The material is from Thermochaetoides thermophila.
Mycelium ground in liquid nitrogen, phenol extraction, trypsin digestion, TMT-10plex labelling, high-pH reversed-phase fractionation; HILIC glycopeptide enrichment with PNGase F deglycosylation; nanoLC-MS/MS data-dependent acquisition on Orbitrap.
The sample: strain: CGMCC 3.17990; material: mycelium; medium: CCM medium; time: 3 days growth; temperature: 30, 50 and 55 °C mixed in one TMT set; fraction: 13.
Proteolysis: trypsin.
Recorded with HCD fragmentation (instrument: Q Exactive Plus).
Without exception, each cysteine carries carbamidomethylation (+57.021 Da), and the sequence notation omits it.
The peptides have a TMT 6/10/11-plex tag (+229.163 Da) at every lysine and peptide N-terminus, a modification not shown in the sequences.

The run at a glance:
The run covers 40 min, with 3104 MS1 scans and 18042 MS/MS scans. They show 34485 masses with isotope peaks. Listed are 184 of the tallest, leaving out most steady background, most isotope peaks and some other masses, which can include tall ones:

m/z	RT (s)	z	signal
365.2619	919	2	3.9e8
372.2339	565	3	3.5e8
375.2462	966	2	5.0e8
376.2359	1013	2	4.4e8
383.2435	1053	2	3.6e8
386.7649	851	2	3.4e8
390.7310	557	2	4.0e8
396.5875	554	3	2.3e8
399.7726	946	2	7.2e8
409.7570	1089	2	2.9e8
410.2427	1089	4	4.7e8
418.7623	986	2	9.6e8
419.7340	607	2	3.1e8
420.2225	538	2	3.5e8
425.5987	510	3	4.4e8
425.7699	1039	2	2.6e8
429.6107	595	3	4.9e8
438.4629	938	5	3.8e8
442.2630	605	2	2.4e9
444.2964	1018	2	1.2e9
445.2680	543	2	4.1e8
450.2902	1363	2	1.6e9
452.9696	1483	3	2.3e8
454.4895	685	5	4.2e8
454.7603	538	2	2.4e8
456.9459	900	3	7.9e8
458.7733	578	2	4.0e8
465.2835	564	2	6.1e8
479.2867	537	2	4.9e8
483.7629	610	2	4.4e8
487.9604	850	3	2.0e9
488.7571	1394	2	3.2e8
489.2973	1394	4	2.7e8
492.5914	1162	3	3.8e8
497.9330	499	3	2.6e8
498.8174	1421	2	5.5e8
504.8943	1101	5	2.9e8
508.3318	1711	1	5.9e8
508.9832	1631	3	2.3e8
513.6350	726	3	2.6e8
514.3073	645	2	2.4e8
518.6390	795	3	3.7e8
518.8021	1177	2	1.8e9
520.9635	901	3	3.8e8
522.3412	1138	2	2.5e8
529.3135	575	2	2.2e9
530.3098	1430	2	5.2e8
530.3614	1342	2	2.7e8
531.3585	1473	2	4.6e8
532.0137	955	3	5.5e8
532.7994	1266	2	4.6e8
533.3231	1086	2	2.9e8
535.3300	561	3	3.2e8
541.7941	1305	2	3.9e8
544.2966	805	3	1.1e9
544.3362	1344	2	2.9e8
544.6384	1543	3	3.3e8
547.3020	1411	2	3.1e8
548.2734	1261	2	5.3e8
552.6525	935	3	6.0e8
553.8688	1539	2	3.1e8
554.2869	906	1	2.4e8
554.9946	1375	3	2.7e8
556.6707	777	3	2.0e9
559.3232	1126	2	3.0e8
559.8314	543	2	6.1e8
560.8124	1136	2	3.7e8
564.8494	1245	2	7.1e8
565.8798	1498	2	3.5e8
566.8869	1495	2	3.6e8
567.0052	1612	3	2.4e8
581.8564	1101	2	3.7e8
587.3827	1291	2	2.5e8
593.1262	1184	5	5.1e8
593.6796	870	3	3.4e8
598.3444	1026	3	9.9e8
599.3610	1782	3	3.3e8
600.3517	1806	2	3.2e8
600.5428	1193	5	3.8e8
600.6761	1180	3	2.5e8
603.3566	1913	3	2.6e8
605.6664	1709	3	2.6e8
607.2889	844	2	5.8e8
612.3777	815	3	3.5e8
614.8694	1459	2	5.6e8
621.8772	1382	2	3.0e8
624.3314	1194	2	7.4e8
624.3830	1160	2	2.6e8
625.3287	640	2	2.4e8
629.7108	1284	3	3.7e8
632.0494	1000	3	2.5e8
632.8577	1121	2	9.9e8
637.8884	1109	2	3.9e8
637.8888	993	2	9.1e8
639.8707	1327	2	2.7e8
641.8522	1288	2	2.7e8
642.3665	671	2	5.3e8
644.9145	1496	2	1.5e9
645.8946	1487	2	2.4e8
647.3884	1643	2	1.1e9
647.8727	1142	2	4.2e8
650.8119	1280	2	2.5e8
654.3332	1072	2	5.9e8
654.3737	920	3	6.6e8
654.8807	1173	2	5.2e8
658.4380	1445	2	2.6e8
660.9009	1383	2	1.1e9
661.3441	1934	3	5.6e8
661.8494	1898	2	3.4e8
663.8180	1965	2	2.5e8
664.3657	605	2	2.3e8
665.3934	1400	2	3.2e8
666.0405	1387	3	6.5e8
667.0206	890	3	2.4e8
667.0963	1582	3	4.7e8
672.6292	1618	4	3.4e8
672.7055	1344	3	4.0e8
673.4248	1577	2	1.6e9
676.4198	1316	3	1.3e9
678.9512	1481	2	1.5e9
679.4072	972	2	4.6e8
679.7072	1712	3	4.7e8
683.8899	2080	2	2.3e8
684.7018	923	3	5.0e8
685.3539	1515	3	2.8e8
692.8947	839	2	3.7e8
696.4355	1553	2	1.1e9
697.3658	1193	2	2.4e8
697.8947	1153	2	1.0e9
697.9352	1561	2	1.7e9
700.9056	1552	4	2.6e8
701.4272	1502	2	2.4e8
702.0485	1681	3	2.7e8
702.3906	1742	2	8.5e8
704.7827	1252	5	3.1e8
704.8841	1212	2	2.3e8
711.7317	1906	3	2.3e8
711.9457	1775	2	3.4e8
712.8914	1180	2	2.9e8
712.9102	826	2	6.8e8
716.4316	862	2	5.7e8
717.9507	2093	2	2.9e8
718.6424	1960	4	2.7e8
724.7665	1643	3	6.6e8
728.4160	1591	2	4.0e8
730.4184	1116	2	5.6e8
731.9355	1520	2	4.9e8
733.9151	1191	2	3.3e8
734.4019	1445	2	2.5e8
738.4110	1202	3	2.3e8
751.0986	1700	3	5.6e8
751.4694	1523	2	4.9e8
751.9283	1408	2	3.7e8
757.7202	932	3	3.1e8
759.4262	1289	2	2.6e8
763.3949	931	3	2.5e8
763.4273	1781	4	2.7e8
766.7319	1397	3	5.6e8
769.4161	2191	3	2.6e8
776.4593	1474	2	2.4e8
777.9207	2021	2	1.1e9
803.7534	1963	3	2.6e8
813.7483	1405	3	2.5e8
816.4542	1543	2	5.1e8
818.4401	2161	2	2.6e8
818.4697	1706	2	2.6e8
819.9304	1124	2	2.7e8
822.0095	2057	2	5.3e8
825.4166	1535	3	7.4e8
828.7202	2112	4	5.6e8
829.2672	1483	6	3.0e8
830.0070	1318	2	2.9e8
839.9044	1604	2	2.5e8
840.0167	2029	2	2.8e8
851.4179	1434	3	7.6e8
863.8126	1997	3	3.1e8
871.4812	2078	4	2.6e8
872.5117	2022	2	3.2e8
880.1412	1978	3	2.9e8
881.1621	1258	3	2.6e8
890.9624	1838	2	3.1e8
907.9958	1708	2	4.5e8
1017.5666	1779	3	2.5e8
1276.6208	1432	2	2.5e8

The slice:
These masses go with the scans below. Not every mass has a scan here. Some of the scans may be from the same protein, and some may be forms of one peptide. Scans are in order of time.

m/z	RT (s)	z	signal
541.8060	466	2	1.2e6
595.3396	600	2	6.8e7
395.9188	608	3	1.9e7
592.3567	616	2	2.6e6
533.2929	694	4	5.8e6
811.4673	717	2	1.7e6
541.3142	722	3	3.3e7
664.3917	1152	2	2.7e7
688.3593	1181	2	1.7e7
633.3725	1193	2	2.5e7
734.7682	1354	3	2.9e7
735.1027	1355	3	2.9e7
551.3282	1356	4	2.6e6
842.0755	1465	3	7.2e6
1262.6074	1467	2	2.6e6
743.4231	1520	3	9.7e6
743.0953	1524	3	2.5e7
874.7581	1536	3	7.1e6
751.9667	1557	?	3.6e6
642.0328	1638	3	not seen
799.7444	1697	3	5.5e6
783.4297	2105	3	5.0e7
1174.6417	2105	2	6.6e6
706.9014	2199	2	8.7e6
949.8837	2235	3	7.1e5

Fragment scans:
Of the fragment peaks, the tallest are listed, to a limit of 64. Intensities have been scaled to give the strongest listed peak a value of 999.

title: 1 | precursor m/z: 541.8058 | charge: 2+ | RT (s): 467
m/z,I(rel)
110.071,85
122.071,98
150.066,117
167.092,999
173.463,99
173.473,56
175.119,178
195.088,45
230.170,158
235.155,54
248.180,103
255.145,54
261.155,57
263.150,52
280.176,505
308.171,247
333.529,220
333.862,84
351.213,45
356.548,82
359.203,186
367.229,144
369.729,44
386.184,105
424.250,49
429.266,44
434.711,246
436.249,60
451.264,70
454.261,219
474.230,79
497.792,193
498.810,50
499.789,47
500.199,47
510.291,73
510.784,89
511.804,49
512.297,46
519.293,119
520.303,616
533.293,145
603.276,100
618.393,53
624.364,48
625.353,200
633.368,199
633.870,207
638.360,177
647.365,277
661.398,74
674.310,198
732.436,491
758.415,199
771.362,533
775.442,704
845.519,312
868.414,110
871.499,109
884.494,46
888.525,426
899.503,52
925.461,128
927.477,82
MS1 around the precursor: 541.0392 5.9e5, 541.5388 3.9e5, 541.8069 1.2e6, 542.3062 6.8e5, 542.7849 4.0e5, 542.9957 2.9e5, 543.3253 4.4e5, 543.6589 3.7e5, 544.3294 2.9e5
Possible sequences: no peptide assigned
Several fragments fit a peptide of similar m/z: HSPPPRPPPTPPAEDSPR (4+), giving y1 175.119, y3 359.203, b2 454.261, y4 474.230, y5 603.276, y6 674.310, y7 771.362, y8 868.414

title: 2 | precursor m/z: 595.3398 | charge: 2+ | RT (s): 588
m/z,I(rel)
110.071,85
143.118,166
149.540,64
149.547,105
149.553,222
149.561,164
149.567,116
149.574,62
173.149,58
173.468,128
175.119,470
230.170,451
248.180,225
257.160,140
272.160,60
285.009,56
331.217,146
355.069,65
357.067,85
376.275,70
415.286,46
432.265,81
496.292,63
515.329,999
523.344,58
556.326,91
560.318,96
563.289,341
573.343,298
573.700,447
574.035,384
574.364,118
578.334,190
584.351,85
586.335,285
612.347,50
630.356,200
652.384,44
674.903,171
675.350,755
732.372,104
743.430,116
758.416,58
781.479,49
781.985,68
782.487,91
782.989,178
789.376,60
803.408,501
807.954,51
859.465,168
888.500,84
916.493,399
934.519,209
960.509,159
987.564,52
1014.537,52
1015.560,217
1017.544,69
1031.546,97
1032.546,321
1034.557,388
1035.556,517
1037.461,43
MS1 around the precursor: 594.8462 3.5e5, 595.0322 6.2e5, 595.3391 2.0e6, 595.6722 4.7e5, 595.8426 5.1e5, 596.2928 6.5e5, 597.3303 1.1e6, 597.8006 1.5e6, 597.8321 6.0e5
Possible sequences: {"TTQDGAIVR": "99%"}
From: amidase (CTHT_0059210, G0SD75, Chaetomium thermophilum)
Peak labels: {"y1 +R": 175.119, "y5": 515.329, "y6 +D": 630.356, "y7 +Q": 758.416, "y8 +T": 859.465, "b1 +T": 331.217, "b2 +T": 432.265, "b3 +Q": 560.318, "b4 +D": 675.350, "b5 +G": 732.372, "b6 +A": 803.408, "b7 +I": 916.493, "b8 +V": 1015.560, "y2-NH3": 257.160, "y6-H2O": 612.347, "a7": 888.500, "a8": 987.564, "precursor-H2O++": 586.335, "whole tag": 230.170}

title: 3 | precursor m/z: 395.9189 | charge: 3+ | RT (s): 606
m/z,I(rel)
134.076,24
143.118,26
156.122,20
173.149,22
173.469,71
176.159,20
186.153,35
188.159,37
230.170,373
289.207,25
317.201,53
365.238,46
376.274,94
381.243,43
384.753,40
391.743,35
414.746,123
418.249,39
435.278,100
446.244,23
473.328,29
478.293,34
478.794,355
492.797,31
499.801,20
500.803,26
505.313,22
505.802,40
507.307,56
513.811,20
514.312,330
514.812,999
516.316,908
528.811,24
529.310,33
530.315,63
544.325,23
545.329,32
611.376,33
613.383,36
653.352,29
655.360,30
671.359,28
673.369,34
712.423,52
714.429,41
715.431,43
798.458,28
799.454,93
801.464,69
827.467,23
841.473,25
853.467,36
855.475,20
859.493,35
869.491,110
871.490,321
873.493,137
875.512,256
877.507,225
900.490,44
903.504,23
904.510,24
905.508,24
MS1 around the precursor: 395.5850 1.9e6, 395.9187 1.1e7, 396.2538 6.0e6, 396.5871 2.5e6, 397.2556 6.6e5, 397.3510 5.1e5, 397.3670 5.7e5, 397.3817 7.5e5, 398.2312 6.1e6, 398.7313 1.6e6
Possible sequences: none found

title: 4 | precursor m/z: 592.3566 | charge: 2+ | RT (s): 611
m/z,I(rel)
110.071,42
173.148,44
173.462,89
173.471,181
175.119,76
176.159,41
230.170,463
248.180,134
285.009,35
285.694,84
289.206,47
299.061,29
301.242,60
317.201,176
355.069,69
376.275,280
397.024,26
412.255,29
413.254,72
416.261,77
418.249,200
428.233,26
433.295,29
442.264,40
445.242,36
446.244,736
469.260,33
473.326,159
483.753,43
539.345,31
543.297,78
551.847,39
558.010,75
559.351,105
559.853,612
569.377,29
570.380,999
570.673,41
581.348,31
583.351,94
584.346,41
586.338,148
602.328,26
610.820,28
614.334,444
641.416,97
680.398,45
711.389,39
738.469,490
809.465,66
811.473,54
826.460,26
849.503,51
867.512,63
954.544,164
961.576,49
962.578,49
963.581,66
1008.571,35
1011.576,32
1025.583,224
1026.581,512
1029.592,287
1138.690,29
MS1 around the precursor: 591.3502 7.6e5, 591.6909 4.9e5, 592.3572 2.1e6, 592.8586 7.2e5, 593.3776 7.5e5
Possible sequences: {"SEPAPPK": "99%"}
From: ARF GTPase activator-like protein (CTHT_0044160, G0S912, Chaetomium thermophilum)
Peak labels: {"y1 +K": 376.275, "y2 +P": 473.326, "y3 +P": 570.380, "y4 +A": 641.416, "y5 +P": 738.469, "y6 +E": 867.512, "b1 +S": 317.201, "b2 +E": 446.244, "b3 +P": 543.297, "b4 +A": 614.334, "b5 +P": 711.389, "y6-H2O": 849.503, "b2-H2O": 428.233, "a1": 289.206, "a2": 418.249, "a4": 586.338, "precursor-H2O++": 583.351, "whole tag": 230.170}

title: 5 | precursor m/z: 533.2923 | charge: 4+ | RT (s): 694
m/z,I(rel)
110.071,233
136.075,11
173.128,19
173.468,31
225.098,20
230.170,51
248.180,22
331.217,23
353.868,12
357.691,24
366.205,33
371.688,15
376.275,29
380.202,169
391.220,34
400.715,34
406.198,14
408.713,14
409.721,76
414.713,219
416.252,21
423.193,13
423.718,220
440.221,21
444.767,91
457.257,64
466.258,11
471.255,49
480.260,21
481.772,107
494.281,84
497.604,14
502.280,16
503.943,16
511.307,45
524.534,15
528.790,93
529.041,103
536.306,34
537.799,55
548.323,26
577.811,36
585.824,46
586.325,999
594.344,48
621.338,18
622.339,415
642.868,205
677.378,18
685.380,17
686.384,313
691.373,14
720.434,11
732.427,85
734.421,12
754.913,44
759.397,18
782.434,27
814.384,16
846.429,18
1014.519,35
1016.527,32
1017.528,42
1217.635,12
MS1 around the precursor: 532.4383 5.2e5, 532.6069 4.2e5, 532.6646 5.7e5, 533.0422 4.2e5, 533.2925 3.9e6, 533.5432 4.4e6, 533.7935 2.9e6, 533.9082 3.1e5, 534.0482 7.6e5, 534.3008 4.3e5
Possible sequences: {"TYQHSLPADRPVCK": "99%"}
From: mRNA 3'-end-processing protein (CTHT_0059230, G0SD77, Chaetomium thermophilum)
Peak labels: {"y1 +K": 376.275, "y2 +C": 536.306, "y4 +PV": 732.427, "y5++ +R": 444.767, "y6++ +D": 502.280, "y7++ +A": 537.799, "y8++ +P": 586.325, "y8+++": 391.220, "y9++ +L": 642.868, "y10++ +S": 686.384, "y11++ +H": 754.913, "b1 +T": 331.217, "b2 +Y": 494.281, "b3 +Q": 622.339, "b4 +H": 759.397, "b4++": 380.202, "b5 +S": 846.429, "b5++": 423.718, "b6++ +L": 480.260, "b7++ +P": 528.790, "y8-NH3++": 577.811, "y10-H2O++": 677.378, "b4-NH3++": 371.688, "b5-H2O++": 414.713, "b6-H2O++": 471.255, "a3": 594.344, "precursor-NH3++++": 529.041, "HS internal": 225.098, "imm(H)": 110.071, "imm(Y)": 136.075, "whole tag": 230.170}

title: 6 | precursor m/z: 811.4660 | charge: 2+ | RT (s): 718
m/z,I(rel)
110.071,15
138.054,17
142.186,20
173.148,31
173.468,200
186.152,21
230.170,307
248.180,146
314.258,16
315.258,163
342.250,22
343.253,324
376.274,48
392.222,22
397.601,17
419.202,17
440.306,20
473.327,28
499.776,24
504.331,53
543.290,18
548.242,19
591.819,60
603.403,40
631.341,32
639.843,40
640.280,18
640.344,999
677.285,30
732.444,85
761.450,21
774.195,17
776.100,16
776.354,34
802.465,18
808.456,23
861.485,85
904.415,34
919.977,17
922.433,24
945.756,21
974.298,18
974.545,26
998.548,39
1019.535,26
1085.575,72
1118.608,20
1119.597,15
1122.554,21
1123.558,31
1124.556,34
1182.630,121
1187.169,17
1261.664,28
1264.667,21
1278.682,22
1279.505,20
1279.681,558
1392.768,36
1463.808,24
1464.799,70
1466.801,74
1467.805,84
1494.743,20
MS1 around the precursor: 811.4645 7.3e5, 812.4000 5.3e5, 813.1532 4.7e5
Possible sequences: {"LPPSHEEVQK": "99%"}
From: Serine/threonine-protein phosphatase (CTHT_0067500, G0SGT5, Chaetomium thermophilum)
Peak labels: {"y1 +K": 376.274, "y2 +Q": 504.331, "y3 +V": 603.403, "y4 +E": 732.444, "y5 +E": 861.485, "y6 +H": 998.548, "y6++": 499.776, "y7 +S": 1085.575, "y7++": 543.290, "y8 +P": 1182.630, "y8++": 591.819, "y9 +P": 1279.681, "y9++": 640.344, "b1 +L": 343.253, "b2 +P": 440.306, "b5 +PSH": 761.450, "b7 +EE": 1019.535, "b8 +V": 1118.608, "y9-H2O": 1261.664, "y9-H2O++": 631.341, "a1": 315.258, "precursor-H2O++": 802.465, "PPSH internal": 419.202, "PPSHE internal": 548.242, "PPSHEE internal": 677.285, "imm(H)": 110.071, "whole tag": 230.170}

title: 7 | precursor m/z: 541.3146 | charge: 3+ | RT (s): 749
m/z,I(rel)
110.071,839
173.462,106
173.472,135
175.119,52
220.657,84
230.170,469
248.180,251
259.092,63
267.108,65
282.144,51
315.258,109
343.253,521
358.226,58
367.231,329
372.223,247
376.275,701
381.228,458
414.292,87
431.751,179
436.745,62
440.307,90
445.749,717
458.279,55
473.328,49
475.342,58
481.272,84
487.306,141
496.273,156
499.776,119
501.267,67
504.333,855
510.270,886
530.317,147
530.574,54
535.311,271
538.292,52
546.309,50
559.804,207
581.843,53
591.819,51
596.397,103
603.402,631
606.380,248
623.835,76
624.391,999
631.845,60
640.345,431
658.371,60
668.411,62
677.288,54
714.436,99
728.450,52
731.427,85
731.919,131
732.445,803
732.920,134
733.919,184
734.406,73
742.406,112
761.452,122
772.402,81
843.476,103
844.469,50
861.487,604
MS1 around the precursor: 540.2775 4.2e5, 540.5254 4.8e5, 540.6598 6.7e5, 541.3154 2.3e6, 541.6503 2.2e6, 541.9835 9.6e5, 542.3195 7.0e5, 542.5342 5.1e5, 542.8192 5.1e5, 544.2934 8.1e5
The same neutral mass as scan 6, in a different charge state. The peaks in common include that scan's y1, y2, y3, y4, y5, y6++, y8++ and y9++.
Possible sequences: {"LPPSHEEVQK": "99%"}
From: Serine/threonine-protein phosphatase (CTHT_0067500, G0SGT5, Chaetomium thermophilum)
Peak labels: {"y1 +K": 376.275, "y2 +Q": 504.333, "y3 +V": 603.402, "y4 +E": 732.445, "y5 +E": 861.487, "y6++ +H": 499.776, "y8++ +PS": 591.819, "y9++ +P": 640.345, "b1 +L": 343.253, "b2 +P": 440.307, "b4 +PS": 624.391, "b5 +H": 761.452, "b5++": 381.228, "b6++ +E": 445.749, "b7++ +E": 510.270, "b8++ +V": 559.804, "b9++ +Q": 623.835, "y2-NH3": 487.306, "y4-H2O": 714.436, "y5-H2O": 843.476, "b4-H2O": 606.380, "b5-H2O++": 372.223, "b6-H2O++": 436.745, "b7-H2O++": 501.267, "a1": 315.258, "a4": 596.397, "precursor-H2O+++": 535.311, "EE internal": 259.092, "HE internal": 267.108, "PPS internal": 282.144, "PPSHEE internal": 677.288, "imm(H)": 110.071, "whole tag": 230.170}

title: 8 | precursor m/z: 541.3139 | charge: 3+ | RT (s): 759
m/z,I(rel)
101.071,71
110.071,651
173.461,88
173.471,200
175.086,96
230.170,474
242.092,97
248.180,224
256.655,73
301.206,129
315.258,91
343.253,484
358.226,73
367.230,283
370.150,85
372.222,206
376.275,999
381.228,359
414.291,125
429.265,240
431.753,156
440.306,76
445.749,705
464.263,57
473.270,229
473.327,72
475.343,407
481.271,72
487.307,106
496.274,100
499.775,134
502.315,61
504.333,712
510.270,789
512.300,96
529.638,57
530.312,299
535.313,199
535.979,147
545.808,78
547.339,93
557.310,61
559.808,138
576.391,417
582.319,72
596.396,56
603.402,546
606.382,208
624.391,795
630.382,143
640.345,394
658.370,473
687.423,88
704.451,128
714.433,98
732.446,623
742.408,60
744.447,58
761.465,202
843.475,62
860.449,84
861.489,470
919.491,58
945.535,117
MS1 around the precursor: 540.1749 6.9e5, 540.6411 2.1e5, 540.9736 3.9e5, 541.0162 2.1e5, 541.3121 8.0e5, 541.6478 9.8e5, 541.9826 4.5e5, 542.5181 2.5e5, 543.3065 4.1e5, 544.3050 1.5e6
Same precursor as scan 7 and at about the same time. Shared peaks include that scan's b8++, y1, y2, y3, y4, y5, y6++ and y9++.
Possible sequences: {"LPPSHEEVQK": "99%"}
From: Serine/threonine-protein phosphatase (CTHT_0067500, G0SGT5, Chaetomium thermophilum)
Peak labels: {"y1 +K": 376.275, "y2 +Q": 504.333, "y3 +V": 603.402, "y4 +E": 732.446, "y5 +E": 861.489, "y6++ +H": 499.775, "y9++ +PPS": 640.345, "b1 +L": 343.253, "b2 +P": 440.306, "b4 +PS": 624.391, "b5++ +H": 381.228, "b6++ +E": 445.749, "b7++ +E": 510.270, "b8++ +V": 559.808, "y2-NH3": 487.307, "y4-H2O": 714.433, "y5-H2O": 843.475, "b4-H2O": 606.382, "b5-H2O++": 372.222, "a1": 315.258, "a4": 596.396, "precursor-H2O+++": 535.313, "imm(Q)": 101.071, "imm(H)": 110.071, "whole tag": 230.170}

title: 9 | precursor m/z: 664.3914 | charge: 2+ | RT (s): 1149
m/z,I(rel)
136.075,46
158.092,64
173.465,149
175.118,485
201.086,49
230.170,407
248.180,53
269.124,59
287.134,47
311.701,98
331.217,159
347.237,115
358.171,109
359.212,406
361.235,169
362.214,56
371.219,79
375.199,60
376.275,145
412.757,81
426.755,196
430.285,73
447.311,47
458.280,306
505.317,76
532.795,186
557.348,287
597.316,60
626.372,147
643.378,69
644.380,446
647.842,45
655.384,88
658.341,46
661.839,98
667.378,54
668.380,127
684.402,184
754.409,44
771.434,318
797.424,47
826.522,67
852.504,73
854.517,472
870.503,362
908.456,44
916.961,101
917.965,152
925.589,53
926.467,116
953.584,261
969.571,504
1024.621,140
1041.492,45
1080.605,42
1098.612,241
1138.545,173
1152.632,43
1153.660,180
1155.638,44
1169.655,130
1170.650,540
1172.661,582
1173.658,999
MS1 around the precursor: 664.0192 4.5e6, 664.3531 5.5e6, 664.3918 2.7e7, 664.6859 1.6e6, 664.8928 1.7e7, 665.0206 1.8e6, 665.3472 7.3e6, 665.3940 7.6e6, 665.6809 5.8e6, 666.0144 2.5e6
Possible sequences: {"EVVSPLVAER": "99%"}
From: Eukaryotic translation initiation factor 3 subunit G (TIF35, G0S5V8, Chaetomium thermophilum)
Peak labels: {"y1 +R": 175.118, "y3 +AE": 375.199, "y6 +PLV": 684.402, "y7 +S": 771.434, "y8 +V": 870.503, "y9 +V": 969.571, "b1 +E": 359.212, "b2 +V": 458.280, "b3 +V": 557.348, "b4 +S": 644.380, "b6 +PL": 854.517, "b7 +V": 953.584, "b8 +A": 1024.621, "b9 +E": 1153.660, "y1-NH3": 158.092, "y2-NH3": 287.134, "y3-NH3": 358.171, "y6-NH3": 667.378, "y7-NH3": 754.409, "b4-H2O": 626.372, "a1": 331.217, "a2": 430.285, "a6": 826.522, "a7": 925.589, "precursor-H2O++": 655.384, "AE internal": 201.086, "whole tag": 230.170}

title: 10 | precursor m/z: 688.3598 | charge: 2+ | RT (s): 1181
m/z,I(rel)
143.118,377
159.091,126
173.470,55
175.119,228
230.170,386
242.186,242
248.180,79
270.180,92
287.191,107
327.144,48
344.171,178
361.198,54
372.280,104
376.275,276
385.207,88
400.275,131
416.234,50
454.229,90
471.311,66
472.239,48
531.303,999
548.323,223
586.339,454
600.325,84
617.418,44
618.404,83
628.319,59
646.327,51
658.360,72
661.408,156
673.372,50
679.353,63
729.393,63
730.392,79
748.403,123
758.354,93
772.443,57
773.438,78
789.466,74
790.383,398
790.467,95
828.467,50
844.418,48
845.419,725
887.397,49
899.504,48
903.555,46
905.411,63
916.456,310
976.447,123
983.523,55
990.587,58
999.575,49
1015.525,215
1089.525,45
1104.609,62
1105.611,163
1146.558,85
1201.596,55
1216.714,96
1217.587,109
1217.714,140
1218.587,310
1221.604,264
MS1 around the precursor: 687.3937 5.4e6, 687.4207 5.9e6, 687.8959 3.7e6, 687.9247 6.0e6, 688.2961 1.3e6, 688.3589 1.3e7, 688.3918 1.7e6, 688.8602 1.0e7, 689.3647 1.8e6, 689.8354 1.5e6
Possible sequences: {"GIADSGN(+0.98)AVWR": "99%"}
From: Carbon-sulfur lyase-like protein (CTHT_0051380, G0SDD3, Chaetomium thermophilum)
Peak labels: {"y1 +R": 175.119, "y2 +W": 361.198, "y4 +AV": 531.303, "y5 +N(+0.98)": 646.327, "y7 +SG": 790.383, "y8 +D": 905.411, "y9 +A": 976.447, "y10 +I": 1089.525, "b1 +G": 287.191, "b2 +I": 400.275, "b3 +A": 471.311, "b4 +D": 586.339, "b5 +S": 673.372, "b6 +G": 730.392, "b7 +N(+0.98)": 845.419, "b8 +A": 916.456, "b9 +V": 1015.525, "b10 +W": 1201.596, "y2-NH3": 344.171, "y8-H2O": 887.397, "a2": 372.280, "precursor-H2O++": 679.353, "imm(W)": 159.091, "whole tag": 230.170}

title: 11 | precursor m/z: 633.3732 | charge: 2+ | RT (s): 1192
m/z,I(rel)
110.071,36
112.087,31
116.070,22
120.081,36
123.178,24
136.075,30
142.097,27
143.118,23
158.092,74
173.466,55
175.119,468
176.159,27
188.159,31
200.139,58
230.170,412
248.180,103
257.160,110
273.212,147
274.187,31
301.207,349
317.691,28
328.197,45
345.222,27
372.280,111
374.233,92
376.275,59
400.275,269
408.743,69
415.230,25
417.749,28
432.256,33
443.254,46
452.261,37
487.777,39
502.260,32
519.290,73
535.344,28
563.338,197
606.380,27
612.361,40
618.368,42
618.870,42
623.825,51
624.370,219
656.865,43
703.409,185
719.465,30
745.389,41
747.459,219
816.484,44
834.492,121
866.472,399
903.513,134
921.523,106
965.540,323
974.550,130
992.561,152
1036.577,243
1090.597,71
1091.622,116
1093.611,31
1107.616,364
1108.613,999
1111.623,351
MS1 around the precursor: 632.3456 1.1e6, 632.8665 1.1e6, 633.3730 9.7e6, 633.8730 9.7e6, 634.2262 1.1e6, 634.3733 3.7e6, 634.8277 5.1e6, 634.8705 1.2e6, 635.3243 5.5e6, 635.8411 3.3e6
Possible sequences: {"AVYAISSAVR": "99%"}
From: Putative nucleotide exchange factor (CTHT_0062080, G0SE16, Chaetomium thermophilum)
Peak labels: {"y1 +R": 175.119, "y2 +V": 274.187, "y3 +A": 345.222, "y4 +S": 432.256, "y5 +S": 519.290, "y7 +AI": 703.409, "y8 +Y": 866.472, "y9 +V": 965.540, "b1 +A": 301.207, "b2 +V": 400.275, "b3 +Y": 563.338, "b5 +AI": 747.459, "b6 +S": 834.492, "b7 +S": 921.523, "b8 +A": 992.561, "b9 +V": 1091.622, "y1-NH3": 158.092, "y2-NH3": 257.160, "y3-NH3": 328.197, "y4-NH3": 415.230, "y5-NH3": 502.260, "b6-H2O": 816.484, "b7-H2O": 903.513, "b8-H2O": 974.550, "a1": 273.212, "a2": 372.280, "a3": 535.344, "a5": 719.465, "precursor-H2O++": 624.370, "imm(R-NH3)": 112.087, "imm(Y)": 136.075, "whole tag": 230.170}

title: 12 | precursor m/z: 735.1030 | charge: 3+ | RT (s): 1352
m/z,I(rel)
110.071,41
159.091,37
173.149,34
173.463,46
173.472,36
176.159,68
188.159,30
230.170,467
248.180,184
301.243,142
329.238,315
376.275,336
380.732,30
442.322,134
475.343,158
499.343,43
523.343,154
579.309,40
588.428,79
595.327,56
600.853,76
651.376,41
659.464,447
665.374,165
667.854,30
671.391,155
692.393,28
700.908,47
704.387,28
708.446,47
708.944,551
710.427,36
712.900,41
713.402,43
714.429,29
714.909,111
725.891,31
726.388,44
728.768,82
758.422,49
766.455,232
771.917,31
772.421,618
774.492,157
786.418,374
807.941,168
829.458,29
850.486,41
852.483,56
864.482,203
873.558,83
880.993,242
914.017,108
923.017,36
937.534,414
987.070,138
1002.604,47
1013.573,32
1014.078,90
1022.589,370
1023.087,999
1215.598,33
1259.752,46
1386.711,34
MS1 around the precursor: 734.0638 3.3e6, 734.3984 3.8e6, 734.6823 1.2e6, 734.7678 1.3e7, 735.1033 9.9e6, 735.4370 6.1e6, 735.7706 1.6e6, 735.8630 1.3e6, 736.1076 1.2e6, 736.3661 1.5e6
Possible sequences: {"VLGGDDGKEVDAIVK as its M+1 isotope": "99%"}
From: Putative transporter protein (CTHT_0004540, G0RXW6, Chaetomium thermophilum)
Peak labels: {"y1 +K": 376.275, "y2 +V": 475.343, "y3 +I": 588.428, "y4 +A": 659.464, "y5 +D": 774.492, "y6 +V": 873.558, "y7 +E": 1002.604, "y9++ +GK": 708.944, "y10++ +D": 766.455, "y12++ +GD": 852.483, "y13++ +G": 880.993, "y14++ +L": 937.534, "b1 +V": 329.238, "b2 +L": 442.322, "b3 +G": 499.343, "b5 +GD": 671.391, "b6 +D": 786.418, "b8++ +GK": 600.853, "b9++ +E": 665.374, "b10++ +V": 714.909, "b11++ +D": 772.421, "b12++ +A": 807.941, "b13++ +I": 864.482, "b14++ +V": 914.017, "a1": 301.243, "a6": 758.422, "precursor-H2O+++": 728.768, "whole tag": 230.170}

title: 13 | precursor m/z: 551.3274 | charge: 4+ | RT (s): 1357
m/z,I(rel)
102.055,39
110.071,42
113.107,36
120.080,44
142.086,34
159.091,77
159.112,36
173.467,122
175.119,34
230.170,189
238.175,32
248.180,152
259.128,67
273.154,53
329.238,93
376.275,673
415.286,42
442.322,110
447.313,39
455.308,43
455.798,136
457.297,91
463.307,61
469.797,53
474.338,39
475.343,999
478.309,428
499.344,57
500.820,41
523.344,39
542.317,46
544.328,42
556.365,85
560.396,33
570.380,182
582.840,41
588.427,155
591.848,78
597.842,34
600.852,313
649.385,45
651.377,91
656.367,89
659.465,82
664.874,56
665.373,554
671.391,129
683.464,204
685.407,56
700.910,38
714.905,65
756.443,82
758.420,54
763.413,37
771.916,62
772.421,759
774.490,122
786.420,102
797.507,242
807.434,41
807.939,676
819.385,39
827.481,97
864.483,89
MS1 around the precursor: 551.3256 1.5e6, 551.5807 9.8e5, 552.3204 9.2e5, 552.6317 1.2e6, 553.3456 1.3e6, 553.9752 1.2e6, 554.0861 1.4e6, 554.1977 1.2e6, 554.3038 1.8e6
Possible sequences: {"VLGGDDGKEVDAIVK": "99%"}
From: Putative transporter protein (CTHT_0004540, G0RXW6, Chaetomium thermophilum)
Peak labels: {"y1 +K": 376.275, "y2 +V": 475.343, "y2++": 238.175, "y3 +I": 588.427, "y4 +A": 659.465, "y5 +D": 774.490, "b1 +V": 329.238, "b2 +L": 442.322, "b3 +G": 499.344, "b4 +G": 556.365, "b5 +D": 671.391, "b6 +D": 786.420, "b8++ +GK": 600.852, "b9++ +E": 665.373, "b10++ +V": 714.905, "b11++ +D": 772.421, "b12++ +A": 807.939, "b13++ +I": 864.483, "b8-H2O++": 591.848, "b9-H2O++": 656.367, "b11-H2O++": 763.413, "a6": 758.420, "GK internal": 415.286, "GKE internal": 544.328, "imm(E)": 102.055, "whole tag": 230.170}

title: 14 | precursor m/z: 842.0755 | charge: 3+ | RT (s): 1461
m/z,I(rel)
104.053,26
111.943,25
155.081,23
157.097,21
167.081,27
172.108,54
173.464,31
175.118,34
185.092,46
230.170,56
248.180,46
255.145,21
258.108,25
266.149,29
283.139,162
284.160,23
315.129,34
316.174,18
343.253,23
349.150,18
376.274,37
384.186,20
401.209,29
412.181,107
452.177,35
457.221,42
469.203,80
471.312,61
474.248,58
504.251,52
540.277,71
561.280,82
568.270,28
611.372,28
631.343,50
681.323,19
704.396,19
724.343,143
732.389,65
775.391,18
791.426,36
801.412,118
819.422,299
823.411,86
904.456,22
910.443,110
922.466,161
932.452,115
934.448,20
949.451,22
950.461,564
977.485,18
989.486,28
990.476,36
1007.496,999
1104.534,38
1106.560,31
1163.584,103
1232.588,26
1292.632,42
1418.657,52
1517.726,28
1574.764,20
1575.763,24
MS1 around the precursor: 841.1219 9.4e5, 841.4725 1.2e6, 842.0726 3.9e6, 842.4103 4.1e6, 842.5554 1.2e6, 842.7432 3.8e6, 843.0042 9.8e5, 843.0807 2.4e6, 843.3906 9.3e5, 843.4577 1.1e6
Possible sequences: {"AGICTSMPGQEGVPSVYSPMAR": "99%"}
From: amidase (CTHT_0059210, G0SD75, Chaetomium thermophilum)
Peak labels: {"y1 +R": 175.118, "y4 +PMA": 474.248, "y5 +S": 561.280, "y6 +Y": 724.343, "y7 +V": 823.411, "y8 +S": 910.443, "y9 +P": 1007.496, "y9++": 504.251, "y10 +V": 1106.560, "y11 +G": 1163.584, "y12 +E": 1292.632, "y15 +PGQ": 1574.764, "b3 +AGI": 471.312, "b4 +C": 631.343, "b5 +T": 732.389, "b6 +S": 819.422, "b7 +M": 950.461, "b9 +PG": 1104.534, "b10 +Q": 1232.588, "b12 +EG": 1418.657, "b13 +V": 1517.726, "y4-NH3": 457.221, "y9-H2O": 989.486, "y9-NH3": 990.476, "b6-H2O": 801.412, "b7-H2O": 932.452, "a5": 704.396, "a6": 791.426, "a7": 922.466, "PG internal": 155.081, "GV internal": 157.097, "PS-H2O internal": 167.081, "PS internal": 185.092, "QE internal": 258.108, "VPS-H2O internal": 266.149, "PGQ internal": 283.139, "VPS internal": 284.160, "GQE internal": 315.129, "PGQE internal": 412.181, "PGQEG internal": 469.203, "PGQEGV internal": 568.270, "imm(M)": 104.053, "whole tag": 230.170, "y15 isotope": 1575.763}

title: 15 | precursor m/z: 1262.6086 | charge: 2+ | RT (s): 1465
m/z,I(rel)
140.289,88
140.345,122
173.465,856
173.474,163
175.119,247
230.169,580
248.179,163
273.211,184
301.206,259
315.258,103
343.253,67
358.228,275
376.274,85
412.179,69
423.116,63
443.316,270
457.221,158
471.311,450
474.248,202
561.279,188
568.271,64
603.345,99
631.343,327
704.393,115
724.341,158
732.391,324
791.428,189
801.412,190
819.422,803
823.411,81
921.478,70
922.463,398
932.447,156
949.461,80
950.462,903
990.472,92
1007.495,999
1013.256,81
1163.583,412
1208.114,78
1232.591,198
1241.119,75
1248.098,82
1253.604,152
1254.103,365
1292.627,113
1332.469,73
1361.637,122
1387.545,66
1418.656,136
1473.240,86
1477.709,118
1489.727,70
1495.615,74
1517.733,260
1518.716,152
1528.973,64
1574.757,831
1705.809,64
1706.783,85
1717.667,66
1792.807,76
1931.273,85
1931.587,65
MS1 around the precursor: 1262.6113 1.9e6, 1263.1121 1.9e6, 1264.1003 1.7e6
Same neutral mass as scan 14, at another charge and at about the same time. The peaks in common include scan 14's y4, y5, y6, y7, y9, y11, y12 and y15.
Possible sequences: {"AGICTSMPGQEGVPSVYSPMAR": "99%"}
From: amidase (CTHT_0059210, G0SD75, Chaetomium thermophilum)
Peak labels: {"y1 +R": 175.119, "y4 +PMA": 474.248, "y5 +S": 561.279, "y6 +Y": 724.341, "y7 +V": 823.411, "y9 +PS": 1007.495, "y11 +GV": 1163.583, "y12 +E": 1292.627, "y14 +GQ": 1477.709, "y15 +P": 1574.757, "y16 +M": 1705.809, "b1 +A": 301.206, "b2 +G": 358.228, "b3 +I": 471.311, "b4 +C": 631.343, "b5 +T": 732.391, "b6 +S": 819.422, "b7 +M": 950.462, "b10 +PGQ": 1232.591, "b11 +E": 1361.637, "b12 +G": 1418.656, "b13 +V": 1517.733, "y4-NH3": 457.221, "y9-NH3": 990.472, "b6-H2O": 801.412, "b7-H2O": 932.447, "a1": 273.211, "a3": 443.316, "a4": 603.345, "a5": 704.393, "a6": 791.428, "a7": 922.463, "a13": 1489.727, "precursor-H2O++": 1253.604, "precursor-NH3++": 1254.103, "PGQE internal": 412.179, "PGQEGV internal": 568.271, "whole tag": 230.169}

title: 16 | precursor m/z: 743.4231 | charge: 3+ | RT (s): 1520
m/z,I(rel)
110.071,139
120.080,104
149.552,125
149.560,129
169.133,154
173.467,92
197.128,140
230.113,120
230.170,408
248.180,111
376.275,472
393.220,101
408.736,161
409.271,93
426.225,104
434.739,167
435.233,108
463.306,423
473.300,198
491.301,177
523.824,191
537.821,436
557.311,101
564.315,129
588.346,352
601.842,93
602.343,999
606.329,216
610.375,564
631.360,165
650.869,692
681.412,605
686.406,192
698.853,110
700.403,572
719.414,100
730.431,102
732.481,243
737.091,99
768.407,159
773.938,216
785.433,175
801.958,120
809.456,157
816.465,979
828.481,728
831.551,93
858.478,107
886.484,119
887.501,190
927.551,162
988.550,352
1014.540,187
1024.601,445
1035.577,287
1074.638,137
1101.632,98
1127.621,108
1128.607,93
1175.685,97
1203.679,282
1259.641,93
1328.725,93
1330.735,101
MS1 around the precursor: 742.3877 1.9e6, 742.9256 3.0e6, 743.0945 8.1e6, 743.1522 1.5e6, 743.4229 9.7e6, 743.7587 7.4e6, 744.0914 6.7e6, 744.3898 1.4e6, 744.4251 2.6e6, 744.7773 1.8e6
Possible sequences: {"KVMQEEPVFAFSK as its M+1 isotope": "90%"}
From: Glutaminase-like protein (CTHT_0062180, G0SE26, Chaetomium thermophilum)
Peak labels: {"y1 +K": 376.275, "y2 +S": 463.306, "y3 +F": 610.375, "y4 +A": 681.412, "y5 +F": 828.481, "y6 +V": 927.551, "y7 +P": 1024.601, "b3++ +KVM": 409.271, "b4++ +Q": 473.300, "b5 +E": 1074.638, "b5++": 537.821, "b6 +E": 1203.679, "b6++": 602.343, "b7++ +P": 650.869, "b8++ +V": 700.403, "b9++ +F": 773.938, "b10++ +A": 809.456, "a6": 1175.685, "precursor-H2O+++": 737.091, "PV-CO internal": 169.133, "PV internal": 197.128, "imm(F)": 120.080, "whole tag": 230.170}

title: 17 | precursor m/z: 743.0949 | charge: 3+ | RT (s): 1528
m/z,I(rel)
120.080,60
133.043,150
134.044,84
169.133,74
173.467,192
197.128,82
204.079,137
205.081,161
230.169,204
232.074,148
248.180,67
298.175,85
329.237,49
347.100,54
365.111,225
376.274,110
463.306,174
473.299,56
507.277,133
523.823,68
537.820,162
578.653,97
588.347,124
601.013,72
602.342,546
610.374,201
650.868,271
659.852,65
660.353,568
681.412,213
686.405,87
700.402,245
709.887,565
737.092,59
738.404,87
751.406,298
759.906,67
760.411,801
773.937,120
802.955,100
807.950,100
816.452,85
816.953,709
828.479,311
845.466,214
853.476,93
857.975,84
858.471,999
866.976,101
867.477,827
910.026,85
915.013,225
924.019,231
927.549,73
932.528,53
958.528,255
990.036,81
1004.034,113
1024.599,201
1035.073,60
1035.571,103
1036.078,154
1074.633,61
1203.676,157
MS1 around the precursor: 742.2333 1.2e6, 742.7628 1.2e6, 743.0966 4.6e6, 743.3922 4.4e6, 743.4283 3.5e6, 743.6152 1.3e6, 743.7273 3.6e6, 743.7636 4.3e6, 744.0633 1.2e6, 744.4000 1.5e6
Possible sequences: {"KVMQEEPVFAFSK": "99%"}
From: Glutaminase-like protein (CTHT_0062180, G0SE26, Chaetomium thermophilum)
Peak labels: {"y1 +K": 376.274, "y2 +S": 463.306, "y3 +F": 610.374, "y4 +A": 681.412, "y5 +F": 828.479, "y6 +V": 927.549, "y7 +P": 1024.599, "b4++": 473.299, "b5 +E": 1074.633, "b5++": 537.820, "b6 +E": 1203.676, "b6++": 602.342, "b7++ +P": 650.868, "b8++ +V": 700.402, "b9++ +F": 773.937, "precursor-H2O+++": 737.092, "imm(F)": 120.080, "whole tag": 230.169}

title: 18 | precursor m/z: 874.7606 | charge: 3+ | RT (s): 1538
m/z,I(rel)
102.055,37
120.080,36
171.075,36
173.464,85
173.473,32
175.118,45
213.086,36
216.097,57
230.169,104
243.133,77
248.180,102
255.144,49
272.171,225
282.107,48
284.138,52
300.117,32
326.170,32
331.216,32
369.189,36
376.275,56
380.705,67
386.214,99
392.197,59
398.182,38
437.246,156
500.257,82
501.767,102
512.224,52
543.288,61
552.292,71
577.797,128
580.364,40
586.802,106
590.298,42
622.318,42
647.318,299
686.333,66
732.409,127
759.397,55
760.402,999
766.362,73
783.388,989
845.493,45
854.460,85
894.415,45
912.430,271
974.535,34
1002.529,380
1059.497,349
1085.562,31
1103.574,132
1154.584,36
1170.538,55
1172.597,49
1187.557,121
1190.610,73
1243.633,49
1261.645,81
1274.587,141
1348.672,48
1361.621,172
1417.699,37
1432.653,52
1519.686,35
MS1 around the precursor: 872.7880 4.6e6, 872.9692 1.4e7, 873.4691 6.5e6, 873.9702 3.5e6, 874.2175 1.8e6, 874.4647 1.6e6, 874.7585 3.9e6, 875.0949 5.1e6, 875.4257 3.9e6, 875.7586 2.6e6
Possible sequences: {"EGSSGLIETSASSQFEPWNNPR": "99%"}
From: Heterokaryon incompatibility protein HET-C-like protein (CTHT_0006940, G0RYJ7, Chaetomium thermophilum)
Peak labels: {"y1 +R": 175.118, "y2 +P": 272.171, "y3 +N": 386.214, "y4 +N": 500.257, "y5 +W": 686.333, "y6 +P": 783.388, "y6++": 392.197, "y7 +E": 912.430, "y8 +F": 1059.497, "y9 +Q": 1187.557, "y10 +S": 1274.587, "y11 +S": 1361.621, "y12 +A": 1432.653, "y13 +S": 1519.686, "b4": 590.298, "b5 +G": 647.318, "b6 +L": 760.402, "b8 +IE": 1002.529, "b9 +T": 1103.574, "b10 +S": 1190.610, "b11 +A": 1261.645, "b12 +S": 1348.672, "y2-NH3": 255.144, "y3-NH3": 369.189, "y6-NH3": 766.362, "y7-H2O": 894.415, "y9-NH3": 1170.538, "b9-H2O": 1085.562, "b10-H2O": 1172.597, "b11-H2O": 1243.633, "b13-H2O": 1417.699, "a1": 331.216, "a6": 732.409, "a8": 974.535, "SQ internal": 216.097, "IE internal": 243.133, "PW internal": 284.138, "PWN internal": 398.182, "PWNN internal": 512.224, "imm(E)": 102.055, "imm(F)": 120.080, "whole tag": 230.169}

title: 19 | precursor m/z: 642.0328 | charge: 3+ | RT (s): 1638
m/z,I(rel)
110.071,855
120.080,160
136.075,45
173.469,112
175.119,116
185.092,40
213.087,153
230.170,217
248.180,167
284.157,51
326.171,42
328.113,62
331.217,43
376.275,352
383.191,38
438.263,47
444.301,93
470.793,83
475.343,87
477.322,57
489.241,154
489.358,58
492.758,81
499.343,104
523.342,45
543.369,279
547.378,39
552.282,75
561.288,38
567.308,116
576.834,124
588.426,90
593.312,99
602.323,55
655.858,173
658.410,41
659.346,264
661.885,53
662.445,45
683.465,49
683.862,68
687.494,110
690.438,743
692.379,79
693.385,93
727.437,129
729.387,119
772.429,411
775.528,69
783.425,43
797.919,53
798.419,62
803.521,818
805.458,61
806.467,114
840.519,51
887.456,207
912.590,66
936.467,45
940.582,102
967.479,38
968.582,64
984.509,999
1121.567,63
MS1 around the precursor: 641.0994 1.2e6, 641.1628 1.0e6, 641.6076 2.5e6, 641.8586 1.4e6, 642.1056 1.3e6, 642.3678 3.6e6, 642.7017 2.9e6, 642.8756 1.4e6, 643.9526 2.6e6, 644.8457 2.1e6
Possible sequences: {"TIVFLHPDLGIGGAER": "99%"}
From: Alpha-1,3/1,6-mannosyltransferase ALG2 (CTHT_0007110, G0RYL4, Chaetomium thermophilum)
Peak labels: {"y1 +R": 175.119, "y5": 489.241, "y6 +I": 602.323, "y7 +G": 659.346, "y8 +L": 772.429, "y9 +D": 887.456, "y10 +P": 984.509, "y10++": 492.758, "y11 +H": 1121.567, "y11++": 561.288, "b1 +T": 331.217, "b2 +I": 444.301, "b3 +V": 543.369, "b4 +F": 690.438, "b5 +L": 803.521, "b6 +H": 940.582, "b6++": 470.793, "b8++ +PD": 576.834, "b10++ +LG": 661.885, "y10-NH3": 967.479, "y11-H2O++": 552.282, "a4": 662.445, "a5": 775.528, "a6": 912.590, "PD-CO internal": 185.092, "PD internal": 213.087, "PDL internal": 326.171, "PDLG internal": 383.191, "imm(H)": 110.071, "imm(F)": 120.080, "whole tag": 230.170}

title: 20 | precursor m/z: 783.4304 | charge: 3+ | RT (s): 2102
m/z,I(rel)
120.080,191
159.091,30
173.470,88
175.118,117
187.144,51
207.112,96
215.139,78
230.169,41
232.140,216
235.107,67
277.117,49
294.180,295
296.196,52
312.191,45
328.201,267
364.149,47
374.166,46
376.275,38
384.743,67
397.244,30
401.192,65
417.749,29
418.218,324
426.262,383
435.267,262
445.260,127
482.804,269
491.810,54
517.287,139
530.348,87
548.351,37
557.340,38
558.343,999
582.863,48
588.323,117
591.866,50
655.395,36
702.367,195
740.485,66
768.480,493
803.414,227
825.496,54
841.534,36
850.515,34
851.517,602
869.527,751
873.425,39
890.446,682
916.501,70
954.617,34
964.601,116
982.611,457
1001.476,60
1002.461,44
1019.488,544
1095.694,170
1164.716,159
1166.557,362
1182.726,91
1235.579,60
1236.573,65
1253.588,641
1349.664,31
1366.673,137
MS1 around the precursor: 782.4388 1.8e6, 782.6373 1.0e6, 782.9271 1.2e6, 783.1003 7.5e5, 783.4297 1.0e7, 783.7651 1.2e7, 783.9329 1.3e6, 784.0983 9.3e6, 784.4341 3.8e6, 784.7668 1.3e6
Possible sequences: {"TNLPITLLSFESTNAVWGR": "99%"}
From: amidase (CTHT_0059210, G0SD75, Chaetomium thermophilum)
Peak labels: {"y1 +R": 175.118, "y2 +G": 232.140, "y3 +W": 418.218, "y4 +V": 517.287, "y5 +A": 588.323, "y6 +N": 702.367, "y7 +T": 803.414, "y8 +S": 890.446, "y9 +E": 1019.488, "y10 +F": 1166.557, "y11 +S": 1253.588, "y12 +L": 1366.673, "b2 +TN": 445.260, "b3 +L": 558.343, "b4 +P": 655.395, "b5 +I": 768.480, "b6 +T": 869.527, "b7 +L": 982.611, "b8 +L": 1095.694, "b9 +S": 1182.726, "y3-NH3": 401.192, "y8-NH3": 873.425, "y9-H2O": 1001.476, "y9-NH3": 1002.461, "y11-H2O": 1235.579, "b6-H2O": 851.517, "b7-H2O": 964.601, "b9-H2O": 1164.716, "a3": 530.348, "a5": 740.485, "a6": 841.534, "a7": 954.617, "IT-CO internal": 187.144, "SF-CO internal": 207.112, "IT internal": 215.139, "SF internal": 235.107, "FE internal": 277.117, "PIT-H2O internal": 294.180, "PIT internal": 312.191, "SFE internal": 364.149, "STNA internal": 374.166, "imm(F)": 120.080, "imm(W)": 159.091, "whole tag": 230.169, "y11-H2O isotope": 1236.573}

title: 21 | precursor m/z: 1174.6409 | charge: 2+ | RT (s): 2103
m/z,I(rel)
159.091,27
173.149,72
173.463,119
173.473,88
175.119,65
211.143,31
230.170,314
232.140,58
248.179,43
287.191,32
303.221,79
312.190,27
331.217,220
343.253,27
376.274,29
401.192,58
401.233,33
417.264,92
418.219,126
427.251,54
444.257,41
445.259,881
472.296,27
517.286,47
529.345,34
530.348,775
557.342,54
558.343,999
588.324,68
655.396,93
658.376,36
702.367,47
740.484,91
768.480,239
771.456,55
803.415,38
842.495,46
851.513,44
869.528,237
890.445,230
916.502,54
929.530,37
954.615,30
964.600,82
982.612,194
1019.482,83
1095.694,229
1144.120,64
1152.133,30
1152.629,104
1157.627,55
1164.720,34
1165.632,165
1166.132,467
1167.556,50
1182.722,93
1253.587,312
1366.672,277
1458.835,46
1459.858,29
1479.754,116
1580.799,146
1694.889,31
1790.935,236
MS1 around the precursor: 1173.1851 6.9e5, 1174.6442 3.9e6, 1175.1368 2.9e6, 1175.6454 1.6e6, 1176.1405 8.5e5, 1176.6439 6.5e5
Same neutral mass as scan 20, in a different charge state and at about the same time. Recurring here: scan 20's y4, y5, y6, y7, y8, y9, y11 and y12.
Possible sequences: {"TNLPITLLSFESTNAVWGR": "99%"}
From: amidase (CTHT_0059210, G0SD75, Chaetomium thermophilum)
Peak labels: {"y1 +R": 175.119, "y2 +G": 232.140, "y3 +W": 418.219, "y4 +V": 517.286, "y5 +A": 588.324, "y6 +N": 702.367, "y7 +T": 803.415, "y8 +S": 890.445, "y9 +E": 1019.482, "y11 +SF": 1253.587, "y12 +L": 1366.672, "y13 +L": 1479.754, "y14 +T": 1580.799, "y16 +PI": 1790.935, "b1 +T": 331.217, "b2 +N": 445.259, "b3 +L": 558.343, "b4 +P": 655.396, "b5 +I": 768.480, "b6 +T": 869.528, "b7 +L": 982.612, "b8 +L": 1095.694, "b9 +S": 1182.722, "b11 +FE": 1458.835, "y3-NH3": 401.192, "b2-H2O": 427.251, "b6-H2O": 851.513, "b7-H2O": 964.600, "b9-H2O": 1164.720, "a1": 303.221, "a2": 417.264, "a3": 530.348, "a5": 740.484, "a7": 954.615, "precursor-H2O++": 1165.632, "precursor-NH3++": 1166.132, "LP internal": 211.143, "PIT internal": 312.190, "imm(W)": 159.091, "whole tag": 230.170}

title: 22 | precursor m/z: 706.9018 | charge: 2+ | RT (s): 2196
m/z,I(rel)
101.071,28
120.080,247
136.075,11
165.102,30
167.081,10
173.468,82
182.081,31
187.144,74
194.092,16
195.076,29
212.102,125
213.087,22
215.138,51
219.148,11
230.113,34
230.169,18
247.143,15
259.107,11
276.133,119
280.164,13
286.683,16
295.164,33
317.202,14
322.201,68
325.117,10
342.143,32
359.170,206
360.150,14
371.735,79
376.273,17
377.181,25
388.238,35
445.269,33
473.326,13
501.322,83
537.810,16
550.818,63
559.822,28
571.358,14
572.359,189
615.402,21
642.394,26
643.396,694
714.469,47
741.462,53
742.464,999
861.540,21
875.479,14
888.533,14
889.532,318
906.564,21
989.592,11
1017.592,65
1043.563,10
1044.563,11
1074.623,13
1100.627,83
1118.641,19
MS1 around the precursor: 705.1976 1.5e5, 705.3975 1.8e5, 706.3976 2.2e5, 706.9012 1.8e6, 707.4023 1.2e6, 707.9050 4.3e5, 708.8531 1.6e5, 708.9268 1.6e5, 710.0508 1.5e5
Possible sequences: {"SAIAAVFQTLY": "99%"}
From: Exocyst complex protein EXO70 (CTHT_0034090, G0S641, Chaetomium thermophilum)
Peak labels: {"y1 +Y": 182.081, "y2 +L": 295.164, "b1 +S": 317.202, "b2 +A": 388.238, "b3 +I": 501.322, "b4 +A": 572.359, "b5 +A": 643.396, "b6 +V": 742.464, "b7 +F": 889.532, "b8 +Q": 1017.592, "b9 +T": 1118.641, "b9-H2O": 1100.627, "a3": 473.326, "a5": 615.402, "a6": 714.469, "a7": 861.540, "a8": 989.592, "TL-CO internal": 187.144, "QT-H2O internal": 212.102, "TL internal": 215.138, "VF-CO internal": 219.148, "QT internal": 230.113, "VF internal": 247.143, "FQ internal": 276.133, "FQT-H2O internal": 359.170, "FQT internal": 377.181, "imm(Q)": 101.071, "imm(F)": 120.080, "imm(Y)": 136.075, "whole tag": 230.169}

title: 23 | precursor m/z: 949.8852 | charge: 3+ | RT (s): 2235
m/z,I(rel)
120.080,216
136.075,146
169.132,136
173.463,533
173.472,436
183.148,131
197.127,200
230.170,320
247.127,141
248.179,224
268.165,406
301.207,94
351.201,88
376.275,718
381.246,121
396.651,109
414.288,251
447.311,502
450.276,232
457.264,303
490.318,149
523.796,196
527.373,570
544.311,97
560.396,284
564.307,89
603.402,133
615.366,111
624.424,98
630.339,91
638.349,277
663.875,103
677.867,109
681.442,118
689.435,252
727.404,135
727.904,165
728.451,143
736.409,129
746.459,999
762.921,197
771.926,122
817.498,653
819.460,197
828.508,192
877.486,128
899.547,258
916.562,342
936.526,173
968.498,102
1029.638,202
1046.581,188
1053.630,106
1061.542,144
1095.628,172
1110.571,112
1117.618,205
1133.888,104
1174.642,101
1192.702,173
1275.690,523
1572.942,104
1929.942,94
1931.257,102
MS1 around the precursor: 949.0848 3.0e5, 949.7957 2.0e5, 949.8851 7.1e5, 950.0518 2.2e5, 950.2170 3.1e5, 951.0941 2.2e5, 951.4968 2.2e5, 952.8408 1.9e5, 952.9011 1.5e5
Possible sequences: {"ALLPGFAM(+15.99)AGTPVALYLVAGELAK": "99%"}
From: Uncharacterized protein (CTHT_0060050, G0SEX6, Chaetomium thermophilum)
Peak labels: {"y1 +K": 376.275, "y2 +A": 447.311, "y3 +L": 560.396, "y4 +E": 689.435, "y5 +G": 746.459, "y6 +A": 817.498, "y7 +V": 916.562, "y8 +L": 1029.638, "y9 +Y": 1192.702, "y13": 1572.942, "b1 +A": 301.207, "b2 +L": 414.288, "b3 +L": 527.373, "b4 +P": 624.424, "b5 +G": 681.442, "b6 +F": 828.508, "b7 +A": 899.547, "b8 +M(+15.99)": 1046.581, "b9 +A": 1117.618, "b10 +G": 1174.642, "b11 +T": 1275.690, "y5-H2O": 728.451, "y7-NH3++": 450.276, "b9-CH4SO": 1053.630, "PV-CO internal": 169.132, "PV internal": 197.127, "LPG internal": 268.165, "LLPG internal": 381.246, "PVALY internal": 544.311, "imm(F)": 120.080, "imm(Y)": 136.075, "whole tag": 230.170}

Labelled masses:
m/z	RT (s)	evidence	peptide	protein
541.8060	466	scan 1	unassigned	-
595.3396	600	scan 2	TTQDGAIVR	amidase (G0SD75)
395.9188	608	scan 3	unassigned	-
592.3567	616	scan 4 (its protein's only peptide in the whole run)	SEPAPPK	ARF GTPase activator-like protein (G0S912) (rests on one peptide)
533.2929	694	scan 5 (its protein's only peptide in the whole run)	TYQHSLPADRPVCK	mRNA 3'-end-processing protein (G0SD77) (rests on one peptide)
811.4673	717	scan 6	LPPSHEEVQK	Serine/threonine-protein phosphatase (G0SGT5)
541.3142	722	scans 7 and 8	LPPSHEEVQK	Serine/threonine-protein phosphatase (G0SGT5)
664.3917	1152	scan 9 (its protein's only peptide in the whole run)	EVVSPLVAER	TIF35 (rests on one peptide)
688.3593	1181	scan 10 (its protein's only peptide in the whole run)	GIADSGN(+0.98)AVWR	Carbon-sulfur lyase-like protein (G0SDD3) (rests on one peptide)
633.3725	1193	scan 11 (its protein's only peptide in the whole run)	AVYAISSAVR	Putative nucleotide exchange factor (G0SE16) (rests on one peptide)
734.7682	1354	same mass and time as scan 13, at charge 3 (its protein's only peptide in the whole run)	VLGGDDGKEVDAIVK	Putative transporter protein (G0RXW6) (rests on one peptide)
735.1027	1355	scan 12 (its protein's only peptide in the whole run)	VLGGDDGKEVDAIVK as its M+1 isotope	Putative transporter protein (G0RXW6) (rests on one peptide)
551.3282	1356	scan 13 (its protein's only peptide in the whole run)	VLGGDDGKEVDAIVK	Putative transporter protein (G0RXW6) (rests on one peptide)
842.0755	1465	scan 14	AGICTSMPGQEGVPSVYSPMAR	amidase (G0SD75)
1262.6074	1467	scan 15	AGICTSMPGQEGVPSVYSPMAR	amidase (G0SD75)
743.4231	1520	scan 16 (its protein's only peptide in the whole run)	KVMQEEPVFAFSK as its M+1 isotope	Glutaminase-like protein (G0SE26) (rests on one peptide)
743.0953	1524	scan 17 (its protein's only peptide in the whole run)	KVMQEEPVFAFSK	Glutaminase-like protein (G0SE26) (rests on one peptide)
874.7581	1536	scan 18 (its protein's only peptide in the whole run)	EGSSGLIETSASSQFEPWNNPR	Heterokaryon incompatibility protein HET-C-like protein (G0RYJ7) (rests on one peptide)
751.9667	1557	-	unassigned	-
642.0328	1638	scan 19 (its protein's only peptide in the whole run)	TIVFLHPDLGIGGAER	Alpha-1,3/1,6-mannosyltransferase ALG2 (G0RYL4) (rests on one peptide)
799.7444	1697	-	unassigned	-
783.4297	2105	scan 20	TNLPITLLSFESTNAVWGR	amidase (G0SD75)
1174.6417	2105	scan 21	TNLPITLLSFESTNAVWGR	amidase (G0SD75)
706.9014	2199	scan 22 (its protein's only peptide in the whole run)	SAIAAVFQTLY	Exocyst complex protein EXO70 (G0S641) (rests on one peptide)
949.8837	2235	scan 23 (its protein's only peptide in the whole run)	ALLPGFAM(+15.99)AGTPVALYLVAGELAK	Uncharacterized protein (G0SEX6) (rests on one peptide)

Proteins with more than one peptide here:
- Scans 2, 14, 15, 20 and 21: 3 peptides of amidase (CTHT_0059210, G0SD75, Chaetomium thermophilum). These scans cover residues 140-148, 161-179 and 239-260 of its 561 residues.